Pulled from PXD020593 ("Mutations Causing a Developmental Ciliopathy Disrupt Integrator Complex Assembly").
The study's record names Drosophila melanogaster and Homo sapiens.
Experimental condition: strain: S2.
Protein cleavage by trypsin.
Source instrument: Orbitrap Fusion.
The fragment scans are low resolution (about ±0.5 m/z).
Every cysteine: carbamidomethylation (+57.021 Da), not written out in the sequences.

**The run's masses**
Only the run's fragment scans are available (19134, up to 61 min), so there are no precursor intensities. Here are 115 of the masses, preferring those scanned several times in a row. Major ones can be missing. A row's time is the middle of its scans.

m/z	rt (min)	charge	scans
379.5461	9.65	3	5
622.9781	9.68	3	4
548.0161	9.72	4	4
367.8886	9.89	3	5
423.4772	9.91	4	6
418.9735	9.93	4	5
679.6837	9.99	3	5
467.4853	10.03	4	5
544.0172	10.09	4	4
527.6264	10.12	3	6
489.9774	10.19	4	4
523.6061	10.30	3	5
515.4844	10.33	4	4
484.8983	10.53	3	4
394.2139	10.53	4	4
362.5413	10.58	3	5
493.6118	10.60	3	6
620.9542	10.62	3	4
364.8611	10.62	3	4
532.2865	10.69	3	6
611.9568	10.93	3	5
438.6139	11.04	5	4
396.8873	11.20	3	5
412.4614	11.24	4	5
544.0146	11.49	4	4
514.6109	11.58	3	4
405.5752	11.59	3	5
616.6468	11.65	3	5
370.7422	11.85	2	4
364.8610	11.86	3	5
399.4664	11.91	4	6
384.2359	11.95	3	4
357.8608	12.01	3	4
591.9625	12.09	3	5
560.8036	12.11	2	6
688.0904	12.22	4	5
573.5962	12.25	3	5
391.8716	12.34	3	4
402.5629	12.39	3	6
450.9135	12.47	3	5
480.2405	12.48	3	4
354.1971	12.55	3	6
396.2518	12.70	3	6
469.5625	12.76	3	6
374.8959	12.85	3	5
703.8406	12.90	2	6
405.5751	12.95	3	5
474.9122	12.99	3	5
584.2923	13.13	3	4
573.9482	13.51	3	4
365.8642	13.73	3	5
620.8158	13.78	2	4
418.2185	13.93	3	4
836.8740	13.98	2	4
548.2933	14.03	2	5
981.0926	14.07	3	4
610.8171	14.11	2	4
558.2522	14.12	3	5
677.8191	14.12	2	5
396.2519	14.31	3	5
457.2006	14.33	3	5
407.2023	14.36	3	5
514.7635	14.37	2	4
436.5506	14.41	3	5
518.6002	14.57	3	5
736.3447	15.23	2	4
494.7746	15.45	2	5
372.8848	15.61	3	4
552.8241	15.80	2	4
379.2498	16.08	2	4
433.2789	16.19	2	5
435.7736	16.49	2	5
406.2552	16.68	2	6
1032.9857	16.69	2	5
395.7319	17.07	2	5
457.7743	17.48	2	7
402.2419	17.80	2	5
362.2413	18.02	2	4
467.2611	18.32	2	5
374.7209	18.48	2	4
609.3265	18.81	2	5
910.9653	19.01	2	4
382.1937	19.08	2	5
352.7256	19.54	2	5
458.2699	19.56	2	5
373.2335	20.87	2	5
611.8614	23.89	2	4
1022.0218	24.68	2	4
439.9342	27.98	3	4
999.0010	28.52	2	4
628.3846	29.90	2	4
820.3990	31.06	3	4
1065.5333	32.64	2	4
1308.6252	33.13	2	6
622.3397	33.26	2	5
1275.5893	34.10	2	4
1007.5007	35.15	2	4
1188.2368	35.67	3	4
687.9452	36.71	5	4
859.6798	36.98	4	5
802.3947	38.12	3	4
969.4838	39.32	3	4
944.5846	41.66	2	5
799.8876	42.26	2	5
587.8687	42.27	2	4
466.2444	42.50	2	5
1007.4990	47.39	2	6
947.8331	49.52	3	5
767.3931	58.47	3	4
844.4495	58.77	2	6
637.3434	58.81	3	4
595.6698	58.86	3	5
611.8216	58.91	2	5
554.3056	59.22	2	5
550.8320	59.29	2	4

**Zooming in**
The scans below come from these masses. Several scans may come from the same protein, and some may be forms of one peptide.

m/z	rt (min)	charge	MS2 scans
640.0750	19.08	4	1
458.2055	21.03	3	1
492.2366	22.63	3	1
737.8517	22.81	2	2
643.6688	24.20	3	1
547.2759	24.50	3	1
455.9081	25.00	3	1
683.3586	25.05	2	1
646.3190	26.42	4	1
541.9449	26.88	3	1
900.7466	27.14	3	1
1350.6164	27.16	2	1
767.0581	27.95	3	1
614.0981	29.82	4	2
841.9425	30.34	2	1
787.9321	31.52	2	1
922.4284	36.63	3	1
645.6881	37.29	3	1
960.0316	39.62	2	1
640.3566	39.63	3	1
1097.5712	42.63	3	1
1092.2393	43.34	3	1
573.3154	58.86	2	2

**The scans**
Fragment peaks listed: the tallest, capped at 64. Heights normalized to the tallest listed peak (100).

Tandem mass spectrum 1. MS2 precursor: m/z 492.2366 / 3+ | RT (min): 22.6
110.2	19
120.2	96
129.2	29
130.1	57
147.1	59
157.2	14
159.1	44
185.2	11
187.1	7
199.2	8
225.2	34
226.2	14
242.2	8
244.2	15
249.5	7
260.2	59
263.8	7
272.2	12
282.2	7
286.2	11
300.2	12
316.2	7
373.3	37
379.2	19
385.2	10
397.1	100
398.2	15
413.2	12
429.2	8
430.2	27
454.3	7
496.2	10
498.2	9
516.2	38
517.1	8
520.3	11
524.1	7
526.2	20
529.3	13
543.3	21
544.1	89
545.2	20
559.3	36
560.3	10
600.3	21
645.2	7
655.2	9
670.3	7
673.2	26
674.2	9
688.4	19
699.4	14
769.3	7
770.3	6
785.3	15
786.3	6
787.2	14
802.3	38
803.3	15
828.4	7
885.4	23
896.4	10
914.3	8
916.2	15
Plausible peptides:
#1 HSGDFENEWLLK	99%
Protein: Integrator complex subunit 1 (IntS1, Q9W1C5)
Explained peaks:
- 397.1: b4
- 120.2: F immonium
- 544.1: b5
- 260.2: y2
- 147.1: y1
- 159.1: W immonium
- 802.3: y6
- 516.2: a5
- 373.3: y3
- 559.3: y4
- 225.2: b2
- 673.2: b6
- 545.2: b5 M+1
- 526.2: b5-H2O
- 379.2: b4-H2O
- 688.4: y5
- 916.2: b8
- 803.3: y6 M+1
- 398.2: b4 M+1
- 787.2: b7
- 560.3: y4 M+1
- 385.2: b7-H2O++
- 674.2: b6 M+1
- 655.2: b6-H2O
- 199.2: b4++
- 282.2: b3
- 670.3: y5-H2O
- 187.1: y3++
- 769.3: b7-H2O

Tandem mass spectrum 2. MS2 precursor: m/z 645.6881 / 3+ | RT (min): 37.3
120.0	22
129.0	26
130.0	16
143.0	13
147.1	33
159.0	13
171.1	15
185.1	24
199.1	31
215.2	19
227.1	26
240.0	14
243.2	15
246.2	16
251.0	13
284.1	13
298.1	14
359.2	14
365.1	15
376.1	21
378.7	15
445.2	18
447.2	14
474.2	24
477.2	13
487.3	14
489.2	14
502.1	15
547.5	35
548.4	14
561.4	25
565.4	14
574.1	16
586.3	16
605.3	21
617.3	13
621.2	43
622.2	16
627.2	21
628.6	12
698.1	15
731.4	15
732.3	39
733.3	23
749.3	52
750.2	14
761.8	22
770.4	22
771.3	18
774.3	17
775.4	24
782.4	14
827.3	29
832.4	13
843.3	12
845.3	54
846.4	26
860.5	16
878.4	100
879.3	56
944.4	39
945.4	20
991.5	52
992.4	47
Plausible peptides:
#1 LLAM[Oxidation]LDTAVLEQFDLVK	99%
Protein: Integrator complex subunit 1 (IntS1, Q9W1C5)
Explained peaks:
- 878.4: y7
- 879.3: y7 M+1
- 845.3: b8 or b15++
- 749.3: y6
- 991.5: y8
- 621.2: y5
- 944.4: b9
- 732.3: y6-NH3
- 147.1: y1
- 199.1: a2
- 827.3: b8-H2O
- 227.1: b2
- 129.0: y1-H2O
- 474.2: y4
- 733.3: y6-NH3 M+1
- 120.0: F immonium
- 945.4: b9 M+1
- 445.2: b4
- 774.3: b7
- 622.2: y5 M+1
- 246.2: y2
- 731.4: b13++ or y6-H2O
- 298.1: b3
- 750.2: y6 M+1
- 359.2: y3

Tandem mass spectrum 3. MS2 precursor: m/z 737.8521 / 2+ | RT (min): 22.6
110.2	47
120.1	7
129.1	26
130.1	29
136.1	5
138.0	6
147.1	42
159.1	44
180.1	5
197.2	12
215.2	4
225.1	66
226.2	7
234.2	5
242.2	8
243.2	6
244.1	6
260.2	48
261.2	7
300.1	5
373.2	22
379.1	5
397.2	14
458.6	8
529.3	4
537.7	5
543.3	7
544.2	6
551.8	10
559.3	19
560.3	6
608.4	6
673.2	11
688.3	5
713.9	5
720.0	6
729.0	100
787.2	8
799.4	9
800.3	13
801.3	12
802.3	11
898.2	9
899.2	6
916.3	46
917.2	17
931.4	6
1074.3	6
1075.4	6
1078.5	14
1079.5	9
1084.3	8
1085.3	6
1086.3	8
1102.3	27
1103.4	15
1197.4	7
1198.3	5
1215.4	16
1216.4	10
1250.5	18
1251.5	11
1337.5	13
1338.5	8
The same neutral mass as scan 1, at another charge and at about the same time. The peaks in common include scan 1's b7, b8, y1, y2, y3, y4, y5 and y6.
Plausible peptides:
#1 HSGDFENEWLLK	99%
Protein: Integrator complex subunit 1 (IntS1, Q9W1C5)
Explained peaks:
- 729.0: precursor-H2O++
- 225.1: b2
- 260.2: y2
- 916.3: b8
- 159.1: W immonium
- 147.1: y1
- 1102.3: b9
- 373.2: y3
- 559.3: y4
- 1250.5: y10
- 917.2: b8 M+1
- 1215.4: b10
- 1103.4: b9 M+1
- 1078.5: y8
- 397.2: b4
- 1337.5: y11
- 802.3: y6
- 1251.5: y10 M+1
- 673.2: b6
- 1216.4: b10 M+1
- 551.8: b9++
- 898.2: b8-H2O
- 1079.5: y8 M+1
- 1338.5: y11 M+1
- 787.2: b7
- 1084.3: b9-H2O
- 458.6: b8++
- 120.1: F immonium
- 1197.4: b10-H2O
- 1074.3: a9
- 544.2: b5
- 560.3: y4 M+1
- 931.4: y7
- 688.3: y5
- 379.1: b4-H2O

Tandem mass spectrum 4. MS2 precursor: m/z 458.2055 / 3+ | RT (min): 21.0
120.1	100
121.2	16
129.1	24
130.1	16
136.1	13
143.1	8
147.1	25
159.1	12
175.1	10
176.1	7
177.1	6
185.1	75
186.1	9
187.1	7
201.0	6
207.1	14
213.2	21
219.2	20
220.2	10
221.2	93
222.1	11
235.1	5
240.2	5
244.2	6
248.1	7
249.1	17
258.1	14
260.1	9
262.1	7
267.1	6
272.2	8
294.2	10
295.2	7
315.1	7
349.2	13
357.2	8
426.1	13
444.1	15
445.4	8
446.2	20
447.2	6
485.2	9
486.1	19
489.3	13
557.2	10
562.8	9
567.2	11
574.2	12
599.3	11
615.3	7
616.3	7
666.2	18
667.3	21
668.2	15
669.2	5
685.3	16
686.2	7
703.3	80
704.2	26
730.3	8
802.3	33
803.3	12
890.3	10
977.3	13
Plausible peptides:
#1 TFFSCMLHSDK	99%
Protein: Integrator complex subunit 1 (IntS1, Q9W1C5)
Explained peaks:
- 120.1: F immonium
- 221.2: a2
- 147.1: y1
- 129.1: y1-H2O
- 486.1: y4
- 249.1: b2
- 444.1: b7++
- 977.3: y8
- 489.3: y8++
- 349.2: y3
- 599.3: y5
- 175.1: y3++
- 890.3: y7
- 562.8: y9++
- 730.3: y6
- 262.1: y2

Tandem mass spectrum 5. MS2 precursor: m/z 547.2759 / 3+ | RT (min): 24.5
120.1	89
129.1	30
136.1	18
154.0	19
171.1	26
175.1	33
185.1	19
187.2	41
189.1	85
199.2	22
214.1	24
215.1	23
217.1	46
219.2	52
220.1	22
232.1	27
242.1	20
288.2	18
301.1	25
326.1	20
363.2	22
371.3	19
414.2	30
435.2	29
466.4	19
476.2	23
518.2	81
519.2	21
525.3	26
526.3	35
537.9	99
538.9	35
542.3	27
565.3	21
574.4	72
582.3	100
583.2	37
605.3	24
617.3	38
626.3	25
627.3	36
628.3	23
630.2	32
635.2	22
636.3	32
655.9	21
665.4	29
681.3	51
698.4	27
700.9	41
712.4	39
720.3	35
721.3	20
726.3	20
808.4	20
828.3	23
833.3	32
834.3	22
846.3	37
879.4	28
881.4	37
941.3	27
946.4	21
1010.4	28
Plausible peptides:
#1 SELYHESLVFM[Oxidation]LR	99%
Protein: Integrator complex subunit 1 (IntS1, Q9W1C5)
Explained peaks:
- 582.3: y4
- 120.1: F immonium
- 189.1: a2
- 518.2: y12+++
- 574.4: y9++
- 681.3: y5
- 217.1: b2
- 712.4: y11++
- 881.4: y7
- 846.3: b7
- 583.2: y4 M+1
- 175.1: y1
- 630.2: b5
- 435.2: y3
- 1010.4: y8
- 941.3: b8-H2O
- 828.3: b7-H2O
- 565.3: y9-H2O++ or y4-NH3
- 655.9: y10++
- 371.3: b6-H2O++
- 136.1: Y immonium
- 288.2: y2

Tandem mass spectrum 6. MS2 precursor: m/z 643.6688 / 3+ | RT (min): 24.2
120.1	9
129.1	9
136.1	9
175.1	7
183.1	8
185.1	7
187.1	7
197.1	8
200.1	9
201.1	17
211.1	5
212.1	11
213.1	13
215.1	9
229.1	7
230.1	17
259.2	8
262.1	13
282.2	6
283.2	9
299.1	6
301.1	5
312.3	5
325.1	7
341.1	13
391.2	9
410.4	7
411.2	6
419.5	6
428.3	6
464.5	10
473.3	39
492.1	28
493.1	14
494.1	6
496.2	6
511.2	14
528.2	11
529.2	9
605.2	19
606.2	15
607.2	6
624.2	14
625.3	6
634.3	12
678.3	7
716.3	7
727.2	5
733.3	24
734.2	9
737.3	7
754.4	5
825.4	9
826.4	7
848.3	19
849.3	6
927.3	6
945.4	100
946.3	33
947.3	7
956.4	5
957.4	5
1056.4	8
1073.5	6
Plausible peptides:
#1 EVAQTILTQPDQLTESR	99%
Protein: Integrator complex subunit 1 (IntS1, Q9W1C5)
Explained peaks:
- 945.4: y8
- 473.3: y8++
- 946.3: y8 M+1
- 492.1: y4
- 733.3: y6
- 605.2: y5
- 848.3: y7
- 201.1: a2
- 511.2: b5-H2O
- 624.2: b6-H2O
- 262.1: y2
- 528.2: y9-H2O++
- 825.4: b15-H2O++
- 734.2: y6 M+1
- 391.2: y3
- 1056.4: y9-NH3
- 229.1: b2
- 716.3: y6-NH3
- 737.3: b7-H2O
- 175.1: y1
- 625.3: b6-H2O M+1
- 1073.5: y9
- 428.3: b4
- 849.3: y7 M+1
- 211.1: b2-H2O

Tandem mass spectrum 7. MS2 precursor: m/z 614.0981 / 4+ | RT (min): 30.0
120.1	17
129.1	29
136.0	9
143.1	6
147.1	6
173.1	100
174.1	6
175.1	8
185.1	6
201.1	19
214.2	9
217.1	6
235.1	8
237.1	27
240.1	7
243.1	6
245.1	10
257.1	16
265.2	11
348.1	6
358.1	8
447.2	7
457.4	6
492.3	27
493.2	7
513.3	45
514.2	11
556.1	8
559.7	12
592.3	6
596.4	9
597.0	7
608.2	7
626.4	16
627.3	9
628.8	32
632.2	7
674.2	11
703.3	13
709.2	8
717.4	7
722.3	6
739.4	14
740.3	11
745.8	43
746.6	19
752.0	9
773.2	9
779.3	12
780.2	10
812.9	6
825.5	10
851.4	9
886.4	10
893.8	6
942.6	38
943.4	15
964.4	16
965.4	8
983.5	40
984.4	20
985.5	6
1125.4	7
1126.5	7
Plausible peptides:
#1 SLQQIPHFYEVKPFIIPQLR	99%
Protein: Integrator complex subunit 1 (IntS1, Q9W1C5)
Explained peaks:
- 173.1: a2
- 513.3: y4
- 983.5: y8
- 942.6: y15++
- 628.8: y15+++
- 492.3: y8++
- 984.4: y8 M+1
- 201.1: b2
- 120.1: F immonium
- 626.4: y5
- 257.1: y4++
- 739.4: y6
- 514.2: y4 M+1
- 825.5: y13++
- 886.4: y7
- 752.0: y12++ or y18+++
- 596.4: y14+++
- 136.0: Y immonium
- 175.1: y1
- 709.2: y17+++

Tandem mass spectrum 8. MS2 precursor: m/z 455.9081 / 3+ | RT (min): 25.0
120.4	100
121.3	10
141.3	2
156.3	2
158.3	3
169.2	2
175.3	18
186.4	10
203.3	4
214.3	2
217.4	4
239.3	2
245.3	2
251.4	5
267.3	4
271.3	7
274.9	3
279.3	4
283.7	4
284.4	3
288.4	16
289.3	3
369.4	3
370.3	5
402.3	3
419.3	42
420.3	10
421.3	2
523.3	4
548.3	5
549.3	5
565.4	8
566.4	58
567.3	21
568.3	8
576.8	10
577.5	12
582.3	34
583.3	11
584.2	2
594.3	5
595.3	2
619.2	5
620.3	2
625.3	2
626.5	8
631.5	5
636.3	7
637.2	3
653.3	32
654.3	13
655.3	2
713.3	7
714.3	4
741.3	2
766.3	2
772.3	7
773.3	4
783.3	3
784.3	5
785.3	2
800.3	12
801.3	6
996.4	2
Plausible peptides:
#1 NVRPDAFFMLR	99%
Protein: Integrator complex subunit 1 (IntS1, Q9W1C5)
Explained peaks:
- 120.4: F immonium
- 566.4: y4
- 419.3: y3
- 582.3: b5
- 653.3: b6
- 567.3: y4 M+1
- 175.3: y1
- 288.4: y2
- 654.3: b6 M+1
- 800.3: b7
- 583.3: b5 M+1
- 420.3: y3 M+1
- 576.8: y9++
- 626.5: y10++
- 713.3: y5
- 801.3: b7 M+1
- 370.3: b3
- 714.3: y5 M+1
- 996.4: y8

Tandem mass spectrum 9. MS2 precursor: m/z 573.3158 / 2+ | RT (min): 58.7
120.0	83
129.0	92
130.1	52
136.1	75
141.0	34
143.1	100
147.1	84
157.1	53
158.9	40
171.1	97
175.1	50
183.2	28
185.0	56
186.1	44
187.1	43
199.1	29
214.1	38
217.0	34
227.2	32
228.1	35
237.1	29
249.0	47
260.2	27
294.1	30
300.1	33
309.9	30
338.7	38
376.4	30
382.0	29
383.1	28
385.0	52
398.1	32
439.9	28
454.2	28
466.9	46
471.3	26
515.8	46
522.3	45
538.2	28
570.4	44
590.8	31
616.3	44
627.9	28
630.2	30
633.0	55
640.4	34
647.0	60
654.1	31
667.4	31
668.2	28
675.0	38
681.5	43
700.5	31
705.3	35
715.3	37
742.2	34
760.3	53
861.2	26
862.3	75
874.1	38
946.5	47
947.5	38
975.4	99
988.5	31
Plausible peptides:
#1 DALMVLNELK	90%
Protein: SD13619p (blanks, Q8MRY4)
Explained peaks:
- 147.1: y1
- 515.8: y9++
- 616.3: y5
- 715.3: y6
- 300.1: b3
- 260.2: y2
- 471.3: y8-H2O++

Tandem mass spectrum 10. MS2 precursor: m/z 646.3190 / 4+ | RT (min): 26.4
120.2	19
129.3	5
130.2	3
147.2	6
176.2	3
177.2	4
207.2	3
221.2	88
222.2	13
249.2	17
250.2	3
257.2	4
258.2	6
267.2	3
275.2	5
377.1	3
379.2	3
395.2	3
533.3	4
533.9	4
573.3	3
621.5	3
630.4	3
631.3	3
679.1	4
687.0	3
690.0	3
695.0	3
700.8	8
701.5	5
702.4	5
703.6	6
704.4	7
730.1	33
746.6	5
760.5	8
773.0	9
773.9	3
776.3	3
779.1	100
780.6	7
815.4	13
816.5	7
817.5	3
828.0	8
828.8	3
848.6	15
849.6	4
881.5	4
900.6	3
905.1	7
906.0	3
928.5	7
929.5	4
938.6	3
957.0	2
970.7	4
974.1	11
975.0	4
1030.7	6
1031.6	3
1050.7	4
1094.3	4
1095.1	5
Plausible peptides:
#1 TFFSCMLHSDKYHILENALQK	99%
Protein: Integrator complex subunit 1 (IntS1, Q9W1C5)
Explained peaks:
- 221.2: a2
- 730.1: y18+++
- 120.2: F immonium
- 249.2: b2
- 848.6: y14++
- 815.4: y7
- 773.0: y19-H2O+++ or y19-NH3+++
- 828.0: b13++
- 905.1: y15++
- 816.5: y7 M+1
- 928.5: y8
- 147.2: y1
- 258.2: y2-NH3
- 702.4: y6
- 275.2: y2
- 970.7: y16++
- 929.5: y8 M+1
- 679.1: y11++
- 1050.7: y17++
- 533.3: y9++
- 573.3: y5

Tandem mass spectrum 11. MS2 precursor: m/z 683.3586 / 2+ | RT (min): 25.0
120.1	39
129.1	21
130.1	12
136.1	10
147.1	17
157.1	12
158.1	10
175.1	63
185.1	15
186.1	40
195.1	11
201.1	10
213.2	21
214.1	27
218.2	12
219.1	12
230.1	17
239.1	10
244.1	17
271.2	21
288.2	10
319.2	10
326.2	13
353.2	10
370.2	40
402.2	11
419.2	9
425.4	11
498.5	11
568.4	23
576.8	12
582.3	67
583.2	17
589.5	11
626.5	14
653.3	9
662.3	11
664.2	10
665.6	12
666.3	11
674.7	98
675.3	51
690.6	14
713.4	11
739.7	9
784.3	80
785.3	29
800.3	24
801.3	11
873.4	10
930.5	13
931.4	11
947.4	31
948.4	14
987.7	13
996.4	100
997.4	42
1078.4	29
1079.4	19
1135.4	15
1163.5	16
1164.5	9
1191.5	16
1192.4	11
The same neutral mass as scan 8, in a different charge state and at about the same time. The peaks in common include that scan's b7, y1, y2, y3, y5, y8, y9++ and y10++.
Plausible peptides:
#1 NVRPDAFFMLR	99%
Protein: Integrator complex subunit 1 (IntS1, Q9W1C5)
Explained peaks:
- 996.4: y8
- 674.7: precursor-H2O++
- 784.3: y6
- 582.3: b5
- 175.1: y1
- 675.3: precursor-NH3++
- 997.4: y8 M+1
- 186.1: a2
- 370.2: b3
- 120.1: F immonium
- 947.4: b8
- 785.3: y6 M+1
- 1078.4: b9
- 214.1: b2
- 800.3: b7
- 1079.4: b9 M+1
- 583.2: b5 M+1
- 1191.5: b10
- 1163.5: a10
- 1135.4: y9-NH3
- 948.4: b8 M+1
- 626.5: y10++
- 576.8: y9++
- 157.1: y1-H2O
- 1192.4: b10 M+1
- 801.3: b7 M+1
- 713.4: y5
- 402.2: y3-NH3
- 288.2: y2
- 353.2: b3-NH3
- 419.2: y3
- 653.3: b6

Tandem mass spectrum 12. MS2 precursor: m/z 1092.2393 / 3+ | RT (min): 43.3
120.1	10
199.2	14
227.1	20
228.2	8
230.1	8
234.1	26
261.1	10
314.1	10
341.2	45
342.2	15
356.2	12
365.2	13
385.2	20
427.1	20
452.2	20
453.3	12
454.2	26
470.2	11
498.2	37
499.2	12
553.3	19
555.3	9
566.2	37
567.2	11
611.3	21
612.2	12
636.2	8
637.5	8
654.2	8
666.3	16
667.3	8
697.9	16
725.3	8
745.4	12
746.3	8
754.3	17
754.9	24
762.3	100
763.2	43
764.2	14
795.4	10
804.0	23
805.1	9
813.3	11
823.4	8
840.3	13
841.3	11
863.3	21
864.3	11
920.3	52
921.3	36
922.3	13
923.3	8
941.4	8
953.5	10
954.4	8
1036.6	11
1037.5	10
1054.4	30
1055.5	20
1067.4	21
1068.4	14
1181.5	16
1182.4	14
Plausible peptides:
#1 LIEAALNDLTPDQIVLFVQNFGTPVNSMSK	99%
Protein: Integrator complex subunit 1 (IntS1, Q9W1C5)
Explained peaks:
- 762.3: y7
- 920.3: y9
- 763.2: y7 M+1
- 498.2: b5
- 566.2: y5
- 921.3: y9 M+1
- 1054.4: b10
- 234.1: y2
- 804.0: b15++
- 611.3: b6
- 1067.4: y10
- 863.3: y8
- 427.1: b4
- 452.2: y4
- 1055.5: b10 M+1
- 227.1: b2
- 1181.5: y11
- 1182.4: y11 M+1
- 199.2: a2
- 1068.4: y10 M+1
- 840.3: b8
- 365.2: y3
- 499.2: b5 M+1
- 356.2: b3
- 470.2: a5
- 567.2: y5 M+1
- 864.3: y8 M+1
- 1036.6: b10-H2O
- 953.5: b9
- 120.1: F immonium
- 823.4: b8-NH3
- 941.4: y17++
- 725.3: b7

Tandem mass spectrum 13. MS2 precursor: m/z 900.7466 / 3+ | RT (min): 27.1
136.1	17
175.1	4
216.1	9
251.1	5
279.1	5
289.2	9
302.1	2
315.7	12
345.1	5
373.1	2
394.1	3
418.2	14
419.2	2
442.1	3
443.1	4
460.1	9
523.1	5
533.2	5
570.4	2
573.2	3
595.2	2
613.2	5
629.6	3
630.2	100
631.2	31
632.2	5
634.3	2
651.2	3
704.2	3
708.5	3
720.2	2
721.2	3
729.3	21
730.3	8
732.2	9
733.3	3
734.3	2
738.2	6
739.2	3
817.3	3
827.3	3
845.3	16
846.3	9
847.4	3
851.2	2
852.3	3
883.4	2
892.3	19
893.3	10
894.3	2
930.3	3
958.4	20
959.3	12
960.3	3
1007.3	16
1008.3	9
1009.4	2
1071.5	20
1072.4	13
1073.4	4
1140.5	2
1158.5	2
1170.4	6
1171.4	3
Plausible peptides:
#1 STMFQHIIISQEDYDYVPDENR	99%
Protein: Integrator complex subunit 1 (IntS1, Q9W1C5)
Explained peaks:
- 630.2: y5
- 631.2: y5 M+1
- 729.3: y6
- 958.4: b8
- 1071.5: b9
- 892.3: y7
- 136.1: Y immonium
- 1007.3: y8
- 845.3: b7
- 418.2: y3
- 1072.4: b9 M+1
- 959.3: b8 M+1
- 315.7: y5++
- 893.3: y7 M+1
- 1008.3: y8 M+1
- 289.2: y2
- 732.2: b6
- 846.3: b7 M+1
- 730.3: y6 M+1
- 1170.4: y9
- 613.2: y5-NH3
- 533.2: y4
- 175.1: y1
- 817.3: a7
- 827.3: b7-H2O
- 1171.4: y9 M+1
- 733.3: b6 M+1
- 708.5: b12++
- 704.2: a6
- 595.2: b5
- 302.1: b3-H2O
- 419.2: y3 M+1
- 1140.5: b10-H2O
- 1158.5: b10

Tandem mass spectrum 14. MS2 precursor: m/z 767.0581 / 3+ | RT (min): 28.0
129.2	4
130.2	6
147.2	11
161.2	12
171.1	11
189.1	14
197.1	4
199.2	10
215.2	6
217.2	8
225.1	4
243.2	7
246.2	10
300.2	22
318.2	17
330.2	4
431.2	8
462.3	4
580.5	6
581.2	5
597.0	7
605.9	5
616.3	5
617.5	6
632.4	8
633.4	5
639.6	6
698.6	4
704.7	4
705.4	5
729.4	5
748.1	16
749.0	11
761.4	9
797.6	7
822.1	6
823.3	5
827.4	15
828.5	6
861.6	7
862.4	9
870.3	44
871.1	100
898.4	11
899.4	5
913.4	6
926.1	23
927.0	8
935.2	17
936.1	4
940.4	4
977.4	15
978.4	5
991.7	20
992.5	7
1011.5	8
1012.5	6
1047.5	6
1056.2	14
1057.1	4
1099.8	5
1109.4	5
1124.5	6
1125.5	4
Plausible peptides:
#1 TSELEPFSHFILHEGLSEVK	99%
Protein: Integrator complex subunit 1 (IntS1, Q9W1C5)
Explained peaks:
- 870.3: y15++
- 926.1: y16-H2O++
- 300.2: b3-H2O
- 991.7: y17++
- 318.2: b3
- 935.2: y16++
- 1056.2: y18++
- 189.1: b2
- 161.2: a2
- 171.1: b2-H2O
- 147.2: y1
- 898.4: y8
- 246.2: y2
- 761.4: y7
- 1011.5: y9
- 632.4: y6
- 431.2: b4
- 130.2: y1-NH3
- 822.1: y14++
- 1012.5: y9 M+1
- 899.4: y8 M+1
- 1099.8: y19++
- 129.2: y1-H2O
- 462.3: y4

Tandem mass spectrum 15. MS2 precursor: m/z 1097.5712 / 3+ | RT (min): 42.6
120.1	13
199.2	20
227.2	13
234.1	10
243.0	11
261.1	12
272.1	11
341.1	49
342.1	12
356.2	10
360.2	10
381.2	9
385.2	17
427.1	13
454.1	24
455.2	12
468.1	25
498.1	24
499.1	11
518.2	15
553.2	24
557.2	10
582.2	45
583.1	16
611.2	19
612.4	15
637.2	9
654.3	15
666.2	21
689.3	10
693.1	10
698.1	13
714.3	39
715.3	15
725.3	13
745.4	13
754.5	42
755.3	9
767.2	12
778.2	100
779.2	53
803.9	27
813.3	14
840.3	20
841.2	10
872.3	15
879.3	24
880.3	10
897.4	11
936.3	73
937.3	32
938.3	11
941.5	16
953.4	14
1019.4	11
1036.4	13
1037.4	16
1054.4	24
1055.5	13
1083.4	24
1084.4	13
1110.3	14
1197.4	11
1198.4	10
Compared with scan 12, the neutral mass is about 16.00 Da heavier. The peaks in common include that scan's b5, b6, b7, b8, b9, b10, b15++ and y2. Moved by the same mass: scan 12's y3 to 381.2, y4 to 468.1, y5 to 582.2, y7 to 778.2, y8 to 879.3.
Plausible peptides:
#1 LIEAALNDLTPDQIVLFVQNFGTPVNSM[Oxidation]SK	99%
Protein: Integrator complex subunit 1 (IntS1, Q9W1C5)
Explained peaks:
- 778.2: y7
- 936.3: y9
- 779.2: y7 M+1
- 341.1: y6++
- 582.2: y5
- 754.5: b14++
- 937.3: y9 M+1
- 803.9: b15++
- 468.1: y4
- 1054.4: b10
- 1083.4: y10
- 498.1: b5
- 879.3: y8
- 840.3: b8
- 611.2: b6
- 583.1: y5 M+1
- 953.4: b9
- 1084.4: y10 M+1
- 1055.5: b10 M+1
- 1036.4: b10-H2O
- 120.1: F immonium
- 725.3: b7
- 427.1: b4
- 227.2: b2
- 1197.4: y11
- 356.2: b3
- 880.3: y8 M+1
- 841.2: b8 M+1
- 234.1: y2
- 381.2: y3

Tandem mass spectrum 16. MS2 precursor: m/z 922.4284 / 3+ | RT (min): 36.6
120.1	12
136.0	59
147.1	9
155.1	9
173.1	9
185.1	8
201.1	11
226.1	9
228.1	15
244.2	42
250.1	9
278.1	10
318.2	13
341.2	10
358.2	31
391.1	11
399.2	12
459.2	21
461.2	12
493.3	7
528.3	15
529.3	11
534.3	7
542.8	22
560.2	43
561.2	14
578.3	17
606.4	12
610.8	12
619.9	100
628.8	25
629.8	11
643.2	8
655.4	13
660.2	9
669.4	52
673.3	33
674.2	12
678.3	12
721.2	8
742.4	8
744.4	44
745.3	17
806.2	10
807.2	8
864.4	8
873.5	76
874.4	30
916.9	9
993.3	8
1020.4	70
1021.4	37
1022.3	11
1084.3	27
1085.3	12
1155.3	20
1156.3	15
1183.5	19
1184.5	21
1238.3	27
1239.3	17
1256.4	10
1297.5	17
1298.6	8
Plausible peptides:
#1 NFHEDYDYATVLNYFEALTTNPK	99%
Protein: Integrator complex subunit 1 (IntS1, Q9W1C5)
Explained peaks:
- 873.5: y8 or b14++
- 1020.4: y9
- 136.0: Y immonium
- 669.4: b11-H2O++
- 744.4: y7
- 560.2: y5
- 244.2: y2
- 1021.4: y9 M+1
- 673.3: y6
- 358.2: y3
- 1238.3: b10-H2O
- 1084.3: b8
- 628.8: b10++
- 542.8: b8++
- 459.2: y4
- 1184.5: y20++
- 1155.3: b9
- 1183.5: y10
- 578.3: b9++
- 745.3: y7 M+1
- 1297.5: y11
- 1156.3: b9 M+1
- 561.2: y5 M+1
- 655.4: y6-H2O
- 1085.3: b8 M+1
- 399.2: b3
- 120.1: F immonium
- 674.2: y6 M+1
- 678.3: b11++
- 461.2: b7++
- 806.2: b6
- 1256.4: b10
- 147.1: y1
- 226.1: y2-H2O
- 1298.6: y11 M+1
- 864.4: b14-H2O++
- 643.2: b5

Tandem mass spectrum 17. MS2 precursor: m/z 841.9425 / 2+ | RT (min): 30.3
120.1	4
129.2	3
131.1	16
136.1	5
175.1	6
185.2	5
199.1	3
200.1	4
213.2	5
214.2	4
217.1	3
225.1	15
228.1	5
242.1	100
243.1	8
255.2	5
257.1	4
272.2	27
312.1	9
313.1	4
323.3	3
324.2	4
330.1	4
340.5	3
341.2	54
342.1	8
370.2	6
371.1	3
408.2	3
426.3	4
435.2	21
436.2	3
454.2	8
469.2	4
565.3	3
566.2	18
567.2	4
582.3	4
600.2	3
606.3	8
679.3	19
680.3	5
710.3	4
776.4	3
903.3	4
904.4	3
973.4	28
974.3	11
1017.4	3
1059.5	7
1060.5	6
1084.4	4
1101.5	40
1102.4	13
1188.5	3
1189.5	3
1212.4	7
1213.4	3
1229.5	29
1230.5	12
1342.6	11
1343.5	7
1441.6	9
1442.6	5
Plausible peptides:
#1 LQVLQQMYIMYPR	99%
Protein: Integrator complex subunit 1 (IntS1, Q9W1C5)
Explained peaks:
- 242.1: b2
- 341.2: b3
- 1101.5: y8
- 1229.5: y9
- 973.4: y7
- 272.2: y2
- 435.2: y3
- 679.3: y5
- 566.2: y4
- 225.1: b2-NH3
- 1102.4: y8 M+1
- 1230.5: y9 M+1
- 1342.6: y10
- 974.3: y7 M+1
- 1441.6: y11
- 454.2: b4
- 1212.4: y9-NH3
- 1343.5: y10 M+1
- 175.1: y1
- 255.2: y2-NH3
- 680.3: y5 M+1
- 136.1: Y immonium
- 1442.6: y11 M+1
- 324.2: b3-NH3
- 582.3: b5
- 426.3: a4
- 567.2: y4 M+1
- 710.3: b6
- 1084.4: y8-NH3
- 565.3: b5-NH3
- 1213.4: y9-NH3 M+1
- 323.3: b3-H2O

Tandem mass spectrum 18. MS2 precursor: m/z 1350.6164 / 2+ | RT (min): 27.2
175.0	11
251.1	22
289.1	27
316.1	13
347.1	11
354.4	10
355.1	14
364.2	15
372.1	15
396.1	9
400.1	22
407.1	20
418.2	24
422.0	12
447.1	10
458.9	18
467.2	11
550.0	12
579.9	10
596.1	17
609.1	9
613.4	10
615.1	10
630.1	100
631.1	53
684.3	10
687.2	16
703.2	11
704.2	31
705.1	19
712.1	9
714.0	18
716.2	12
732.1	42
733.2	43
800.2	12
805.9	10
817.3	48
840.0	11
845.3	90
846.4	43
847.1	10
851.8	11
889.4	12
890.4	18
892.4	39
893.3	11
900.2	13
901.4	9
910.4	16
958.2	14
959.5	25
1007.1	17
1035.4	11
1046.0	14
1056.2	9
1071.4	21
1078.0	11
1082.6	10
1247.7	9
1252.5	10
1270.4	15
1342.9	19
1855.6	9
The same neutral mass as scan 13, in a different charge state and at about the same time. Recurring here: that scan's b8, b9, y1, y2, y3, y5, y7 and y8.
Plausible peptides:
#1 STMFQHIIISQEDYDYVPDENR	99%
Protein: Integrator complex subunit 1 (IntS1, Q9W1C5)
Explained peaks:
- 630.1: y5
- 845.3: b7
- 631.1: y5 M+1
- 817.3: a7
- 846.4: b7 M+1
- 732.1: b6
- 892.4: y7
- 704.2: a6
- 289.1: y2
- 418.2: y3
- 400.1: y3-H2O
- 1071.4: b9
- 1007.1: y8
- 958.2: b8
- 175.0: y1
- 467.2: b4
- 893.3: y7 M+1
- 712.1: y6-NH3
- 1855.6: y15

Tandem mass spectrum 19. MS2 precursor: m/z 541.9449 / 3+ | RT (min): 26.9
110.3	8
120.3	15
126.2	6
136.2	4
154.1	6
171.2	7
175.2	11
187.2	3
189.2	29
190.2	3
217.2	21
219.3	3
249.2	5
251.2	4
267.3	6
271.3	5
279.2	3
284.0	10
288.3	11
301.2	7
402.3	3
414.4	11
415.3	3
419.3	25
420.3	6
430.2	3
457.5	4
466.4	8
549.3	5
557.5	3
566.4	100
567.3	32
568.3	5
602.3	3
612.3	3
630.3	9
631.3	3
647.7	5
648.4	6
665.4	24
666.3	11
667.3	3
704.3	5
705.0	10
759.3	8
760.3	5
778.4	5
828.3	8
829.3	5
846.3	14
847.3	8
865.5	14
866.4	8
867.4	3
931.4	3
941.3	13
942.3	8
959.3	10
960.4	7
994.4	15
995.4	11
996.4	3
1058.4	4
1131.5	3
Compared with scan 5, this peptide measures about 15.99 Da lighter. Shared peaks include that scan's b2, b5, b7, y1 and y2. Shifted by that mass, divided by the ion's charge: scan 5's y3 to 419.3, y5 to 665.4, y7 to 865.5, y8 to 994.4, y11++ to 704.3.
Plausible peptides:
#1 SELYHESLVFMLR	99%
Protein: Integrator complex subunit 1 (IntS1, Q9W1C5)
Explained peaks:
- 566.4: y4 or y9++
- 189.2: a2
- 419.3: y3
- 665.4: y5
- 217.2: b2
- 994.4: y8
- 120.3: F immonium
- 865.5: y7
- 846.3: b7
- 175.2: y1
- 995.4: y8 M+1
- 288.3: y2
- 666.3: y5 M+1
- 959.3: b8
- 284.0: y4++
- 630.3: b5
- 828.3: b7-H2O
- 866.4: y7 M+1
- 759.3: b6
- 847.3: b7 M+1
- 960.4: b8 M+1
- 420.3: y3 M+1
- 704.3: y11++
- 271.3: y2-NH3
- 829.3: b7-H2O M+1
- 778.4: y6
- 549.3: y4-NH3
- 760.3: b6 M+1
- 1058.4: b9
- 136.2: Y immonium
- 612.3: b5-H2O
- 631.3: b5 M+1
- 1131.5: y9
- 402.3: y3-NH3

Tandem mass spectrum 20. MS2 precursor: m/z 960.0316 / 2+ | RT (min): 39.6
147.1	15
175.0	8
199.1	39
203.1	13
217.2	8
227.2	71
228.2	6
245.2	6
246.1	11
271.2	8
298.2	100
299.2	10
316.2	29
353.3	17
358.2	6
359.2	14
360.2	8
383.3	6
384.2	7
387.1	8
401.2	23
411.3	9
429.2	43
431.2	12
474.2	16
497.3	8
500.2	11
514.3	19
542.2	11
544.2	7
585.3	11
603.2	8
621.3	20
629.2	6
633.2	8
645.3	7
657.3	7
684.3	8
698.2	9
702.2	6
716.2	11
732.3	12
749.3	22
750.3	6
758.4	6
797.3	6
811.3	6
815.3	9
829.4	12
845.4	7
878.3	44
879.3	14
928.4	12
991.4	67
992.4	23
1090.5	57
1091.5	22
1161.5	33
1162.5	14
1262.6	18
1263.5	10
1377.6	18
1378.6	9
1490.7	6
Compared with scan 2, the neutral mass is about 15.99 Da lighter. Shared peaks include scan 2's y1, y2, y3, y4, y5, y6, y7 and y8. Shifted by that mass: that scan's b4 to 429.2, b7 to 758.4, b9 to 928.4.
Plausible peptides:
#1 LLAMLDTAVLEQFDLVK	99%
Protein: Integrator complex subunit 1 (IntS1, Q9W1C5)
Explained peaks:
- 298.2: b3
- 227.2: b2
- 991.4: y8
- 1090.5: y9
- 878.3: y7
- 429.2: b4
- 199.1: a2
- 1161.5: y10
- 401.2: a4
- 992.4: y8 M+1
- 1091.5: y9 M+1
- 749.3: y6
- 621.3: y5
- 514.3: a5
- 1377.6: y12
- 1262.6: y11
- 474.2: y4
- 147.1: y1
- 879.3: y7 M+1
- 1162.5: y10 M+1
- 359.2: y3
- 732.3: y6-NH3
- 928.4: b9
- 829.4: b8
- 542.2: b5
- 246.1: y2
- 1263.5: y11 M+1
- 1378.6: y12 M+1
- 603.2: y5-H2O
- 657.3: b6
- 758.4: b7
- 750.3: y6 M+1
- 629.2: a6
- 1490.7: y13

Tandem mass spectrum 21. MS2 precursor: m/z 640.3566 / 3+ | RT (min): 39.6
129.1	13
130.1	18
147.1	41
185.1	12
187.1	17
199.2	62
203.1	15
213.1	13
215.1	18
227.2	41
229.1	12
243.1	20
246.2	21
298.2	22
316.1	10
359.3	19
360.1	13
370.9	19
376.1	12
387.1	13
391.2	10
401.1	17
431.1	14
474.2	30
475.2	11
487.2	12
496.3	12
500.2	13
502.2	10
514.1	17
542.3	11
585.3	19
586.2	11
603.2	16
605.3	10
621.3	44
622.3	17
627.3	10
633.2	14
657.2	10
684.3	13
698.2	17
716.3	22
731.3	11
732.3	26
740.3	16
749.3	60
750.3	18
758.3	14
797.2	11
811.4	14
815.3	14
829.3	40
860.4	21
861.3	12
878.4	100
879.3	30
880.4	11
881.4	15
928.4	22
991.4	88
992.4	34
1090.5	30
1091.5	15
The same neutral mass as scan 20, at another charge and at about the same time. Recurring here: that scan's y2, y3, y4, y5, y6, y7, y8 and y9.
Plausible peptides:
#1 LLAMLDTAVLEQFDLVK	99%
Protein: Integrator complex subunit 1 (IntS1, Q9W1C5)
Explained peaks:
- 878.4: y7
- 991.4: y8
- 199.2: a2
- 749.3: y6
- 621.3: y5
- 147.1: y1
- 227.2: b2
- 829.3: b8
- 992.4: y8 M+1
- 474.2: y4
- 879.3: y7 M+1
- 1090.5: y9
- 298.2: b3
- 928.4: b9
- 246.2: y2
- 359.3: y3
- 130.1: y1-NH3
- 750.3: y6 M+1
- 622.3: y5 M+1
- 401.1: a4
- 1091.5: y9 M+1
- 758.3: b7
- 811.4: y14++ or b8-H2O
- 129.1: y1-H2O
- 496.3: y8++
- 229.1: y2-NH3
- 731.3: y6-H2O
- 542.3: b5
- 475.2: y4 M+1
- 657.2: b6

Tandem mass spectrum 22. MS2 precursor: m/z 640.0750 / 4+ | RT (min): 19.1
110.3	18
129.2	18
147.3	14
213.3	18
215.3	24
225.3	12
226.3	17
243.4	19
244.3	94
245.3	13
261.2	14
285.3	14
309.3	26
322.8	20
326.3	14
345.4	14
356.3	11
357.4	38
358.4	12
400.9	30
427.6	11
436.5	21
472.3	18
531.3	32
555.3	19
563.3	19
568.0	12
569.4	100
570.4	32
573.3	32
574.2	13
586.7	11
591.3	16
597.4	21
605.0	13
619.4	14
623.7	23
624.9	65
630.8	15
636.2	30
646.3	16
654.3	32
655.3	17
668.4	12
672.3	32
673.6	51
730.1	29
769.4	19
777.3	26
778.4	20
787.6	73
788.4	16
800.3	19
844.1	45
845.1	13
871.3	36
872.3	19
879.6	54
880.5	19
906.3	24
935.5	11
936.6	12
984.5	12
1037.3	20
Plausible peptides:
#1 NGHYTVQALDLHSHSQTVPDLPK	99%
Protein: Integrator complex subunit 1 (IntS1, Q9W1C5)
Explained peaks:
- 569.4: y5
- 244.3: y2
- 787.6: y14++ or b14++
- 879.6: y16++
- 673.6: y12++
- 844.1: y15++
- 357.4: y3
- 871.3: b8
- 570.4: y5 M+1
- 672.3: b6
- 654.3: b6-H2O
- 573.3: b5
- 400.9: b7++
- 730.1: y13++
- 309.3: b3
- 436.5: b8++
- 800.3: b7
- 769.4: y7
- 872.3: b8 M+1
- 555.3: b5-H2O
- 563.3: y15+++
- 110.3: H immonium
- 129.2: y1-H2O
- 472.3: y4 or b4
- 655.3: b6-H2O M+1
- 147.3: y1
- 285.3: y5++
- 574.2: b5 M+1
- 605.0: y11++
- 984.5: b9 or y9
- 936.6: b17-H2O++
- 668.4: y6
- 358.4: y3 M+1

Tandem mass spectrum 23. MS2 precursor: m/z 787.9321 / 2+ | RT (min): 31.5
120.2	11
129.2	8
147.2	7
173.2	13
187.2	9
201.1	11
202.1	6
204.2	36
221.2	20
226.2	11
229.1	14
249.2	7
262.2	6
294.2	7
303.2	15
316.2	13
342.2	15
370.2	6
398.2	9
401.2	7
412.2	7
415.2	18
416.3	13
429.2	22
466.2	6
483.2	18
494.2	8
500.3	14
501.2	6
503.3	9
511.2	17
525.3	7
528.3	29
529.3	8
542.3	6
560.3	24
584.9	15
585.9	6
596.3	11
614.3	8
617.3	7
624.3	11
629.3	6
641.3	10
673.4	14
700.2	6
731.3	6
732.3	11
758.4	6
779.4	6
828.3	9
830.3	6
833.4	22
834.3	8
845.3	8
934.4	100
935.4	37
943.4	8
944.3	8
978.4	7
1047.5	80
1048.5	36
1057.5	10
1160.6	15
Plausible peptides:
#1 VSNNLITCLGSLVGK	99%
Protein: Integrator complex subunit 1 (IntS1, Q9W1C5)
Explained peaks:
- 934.4: y9
- 1047.5: y10
- 935.4: y9 M+1
- 204.2: y2
- 1048.5: y10 M+1
- 528.3: b5
- 560.3: y6
- 833.4: y8
- 415.2: b4
- 511.2: b5-NH3
- 303.2: y3
- 1160.6: y11
- 500.3: a5
- 673.4: y7
- 416.3: y4
- 624.3: b6-NH3
- 641.3: b6
- 398.2: y4-H2O or b4-NH3
- 503.3: y5
- 187.2: b2
- 529.3: b5 M+1
- 834.3: y8 M+1
- 147.2: y1
- 542.3: y6-H2O

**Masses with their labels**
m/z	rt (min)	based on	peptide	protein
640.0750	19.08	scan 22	NGHYTVQALDLHSHSQTVPDLPK	IntS1
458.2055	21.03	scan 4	TFFSCMLHSDK	IntS1
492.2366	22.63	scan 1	HSGDFENEWLLK	IntS1
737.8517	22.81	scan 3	HSGDFENEWLLK	IntS1
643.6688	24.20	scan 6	EVAQTILTQPDQLTESR	IntS1
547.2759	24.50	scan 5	SELYHESLVFM[Oxidation]LR	IntS1
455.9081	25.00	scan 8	NVRPDAFFMLR	IntS1
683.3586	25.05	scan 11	NVRPDAFFMLR	IntS1
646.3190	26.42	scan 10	TFFSCMLHSDKYHILENALQK	IntS1
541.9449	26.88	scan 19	SELYHESLVFMLR	IntS1
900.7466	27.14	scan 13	STMFQHIIISQEDYDYVPDENR	IntS1
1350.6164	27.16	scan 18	STMFQHIIISQEDYDYVPDENR	IntS1
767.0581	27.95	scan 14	TSELEPFSHFILHEGLSEVK	IntS1
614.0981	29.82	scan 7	SLQQIPHFYEVKPFIIPQLR	IntS1
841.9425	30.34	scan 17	LQVLQQMYIMYPR	IntS1
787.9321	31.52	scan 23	VSNNLITCLGSLVGK	IntS1
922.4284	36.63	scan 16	NFHEDYDYATVLNYFEALTTNPK	IntS1
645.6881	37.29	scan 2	LLAM[Oxidation]LDTAVLEQFDLVK	IntS1
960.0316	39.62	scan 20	LLAMLDTAVLEQFDLVK	IntS1
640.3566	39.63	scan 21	LLAMLDTAVLEQFDLVK	IntS1
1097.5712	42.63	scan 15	LIEAALNDLTPDQIVLFVQNFGTPVNSM[Oxidation]SK	IntS1
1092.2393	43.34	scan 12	LIEAALNDLTPDQIVLFVQNFGTPVNSMSK	IntS1
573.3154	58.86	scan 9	DALMVLNELK	blanks

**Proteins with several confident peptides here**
- Scans 1, 2, 3, 4, 5, 6, 7, 8, 10, 11, 12, 13, 14, 15, 16, 17, 18, 19, 20, 21, 22 and 23: 15 peptides of Integrator complex subunit 1 (IntS1, Q9W1C5). These scans cover residues 951-982, 1028-1049, 1163-1209, 1232-1254, 1285-1301, 1351-1371, 1389-1401, 1511-1533, 1545-1575, 1621-1633 and 1660-1674 of its 2053 residues.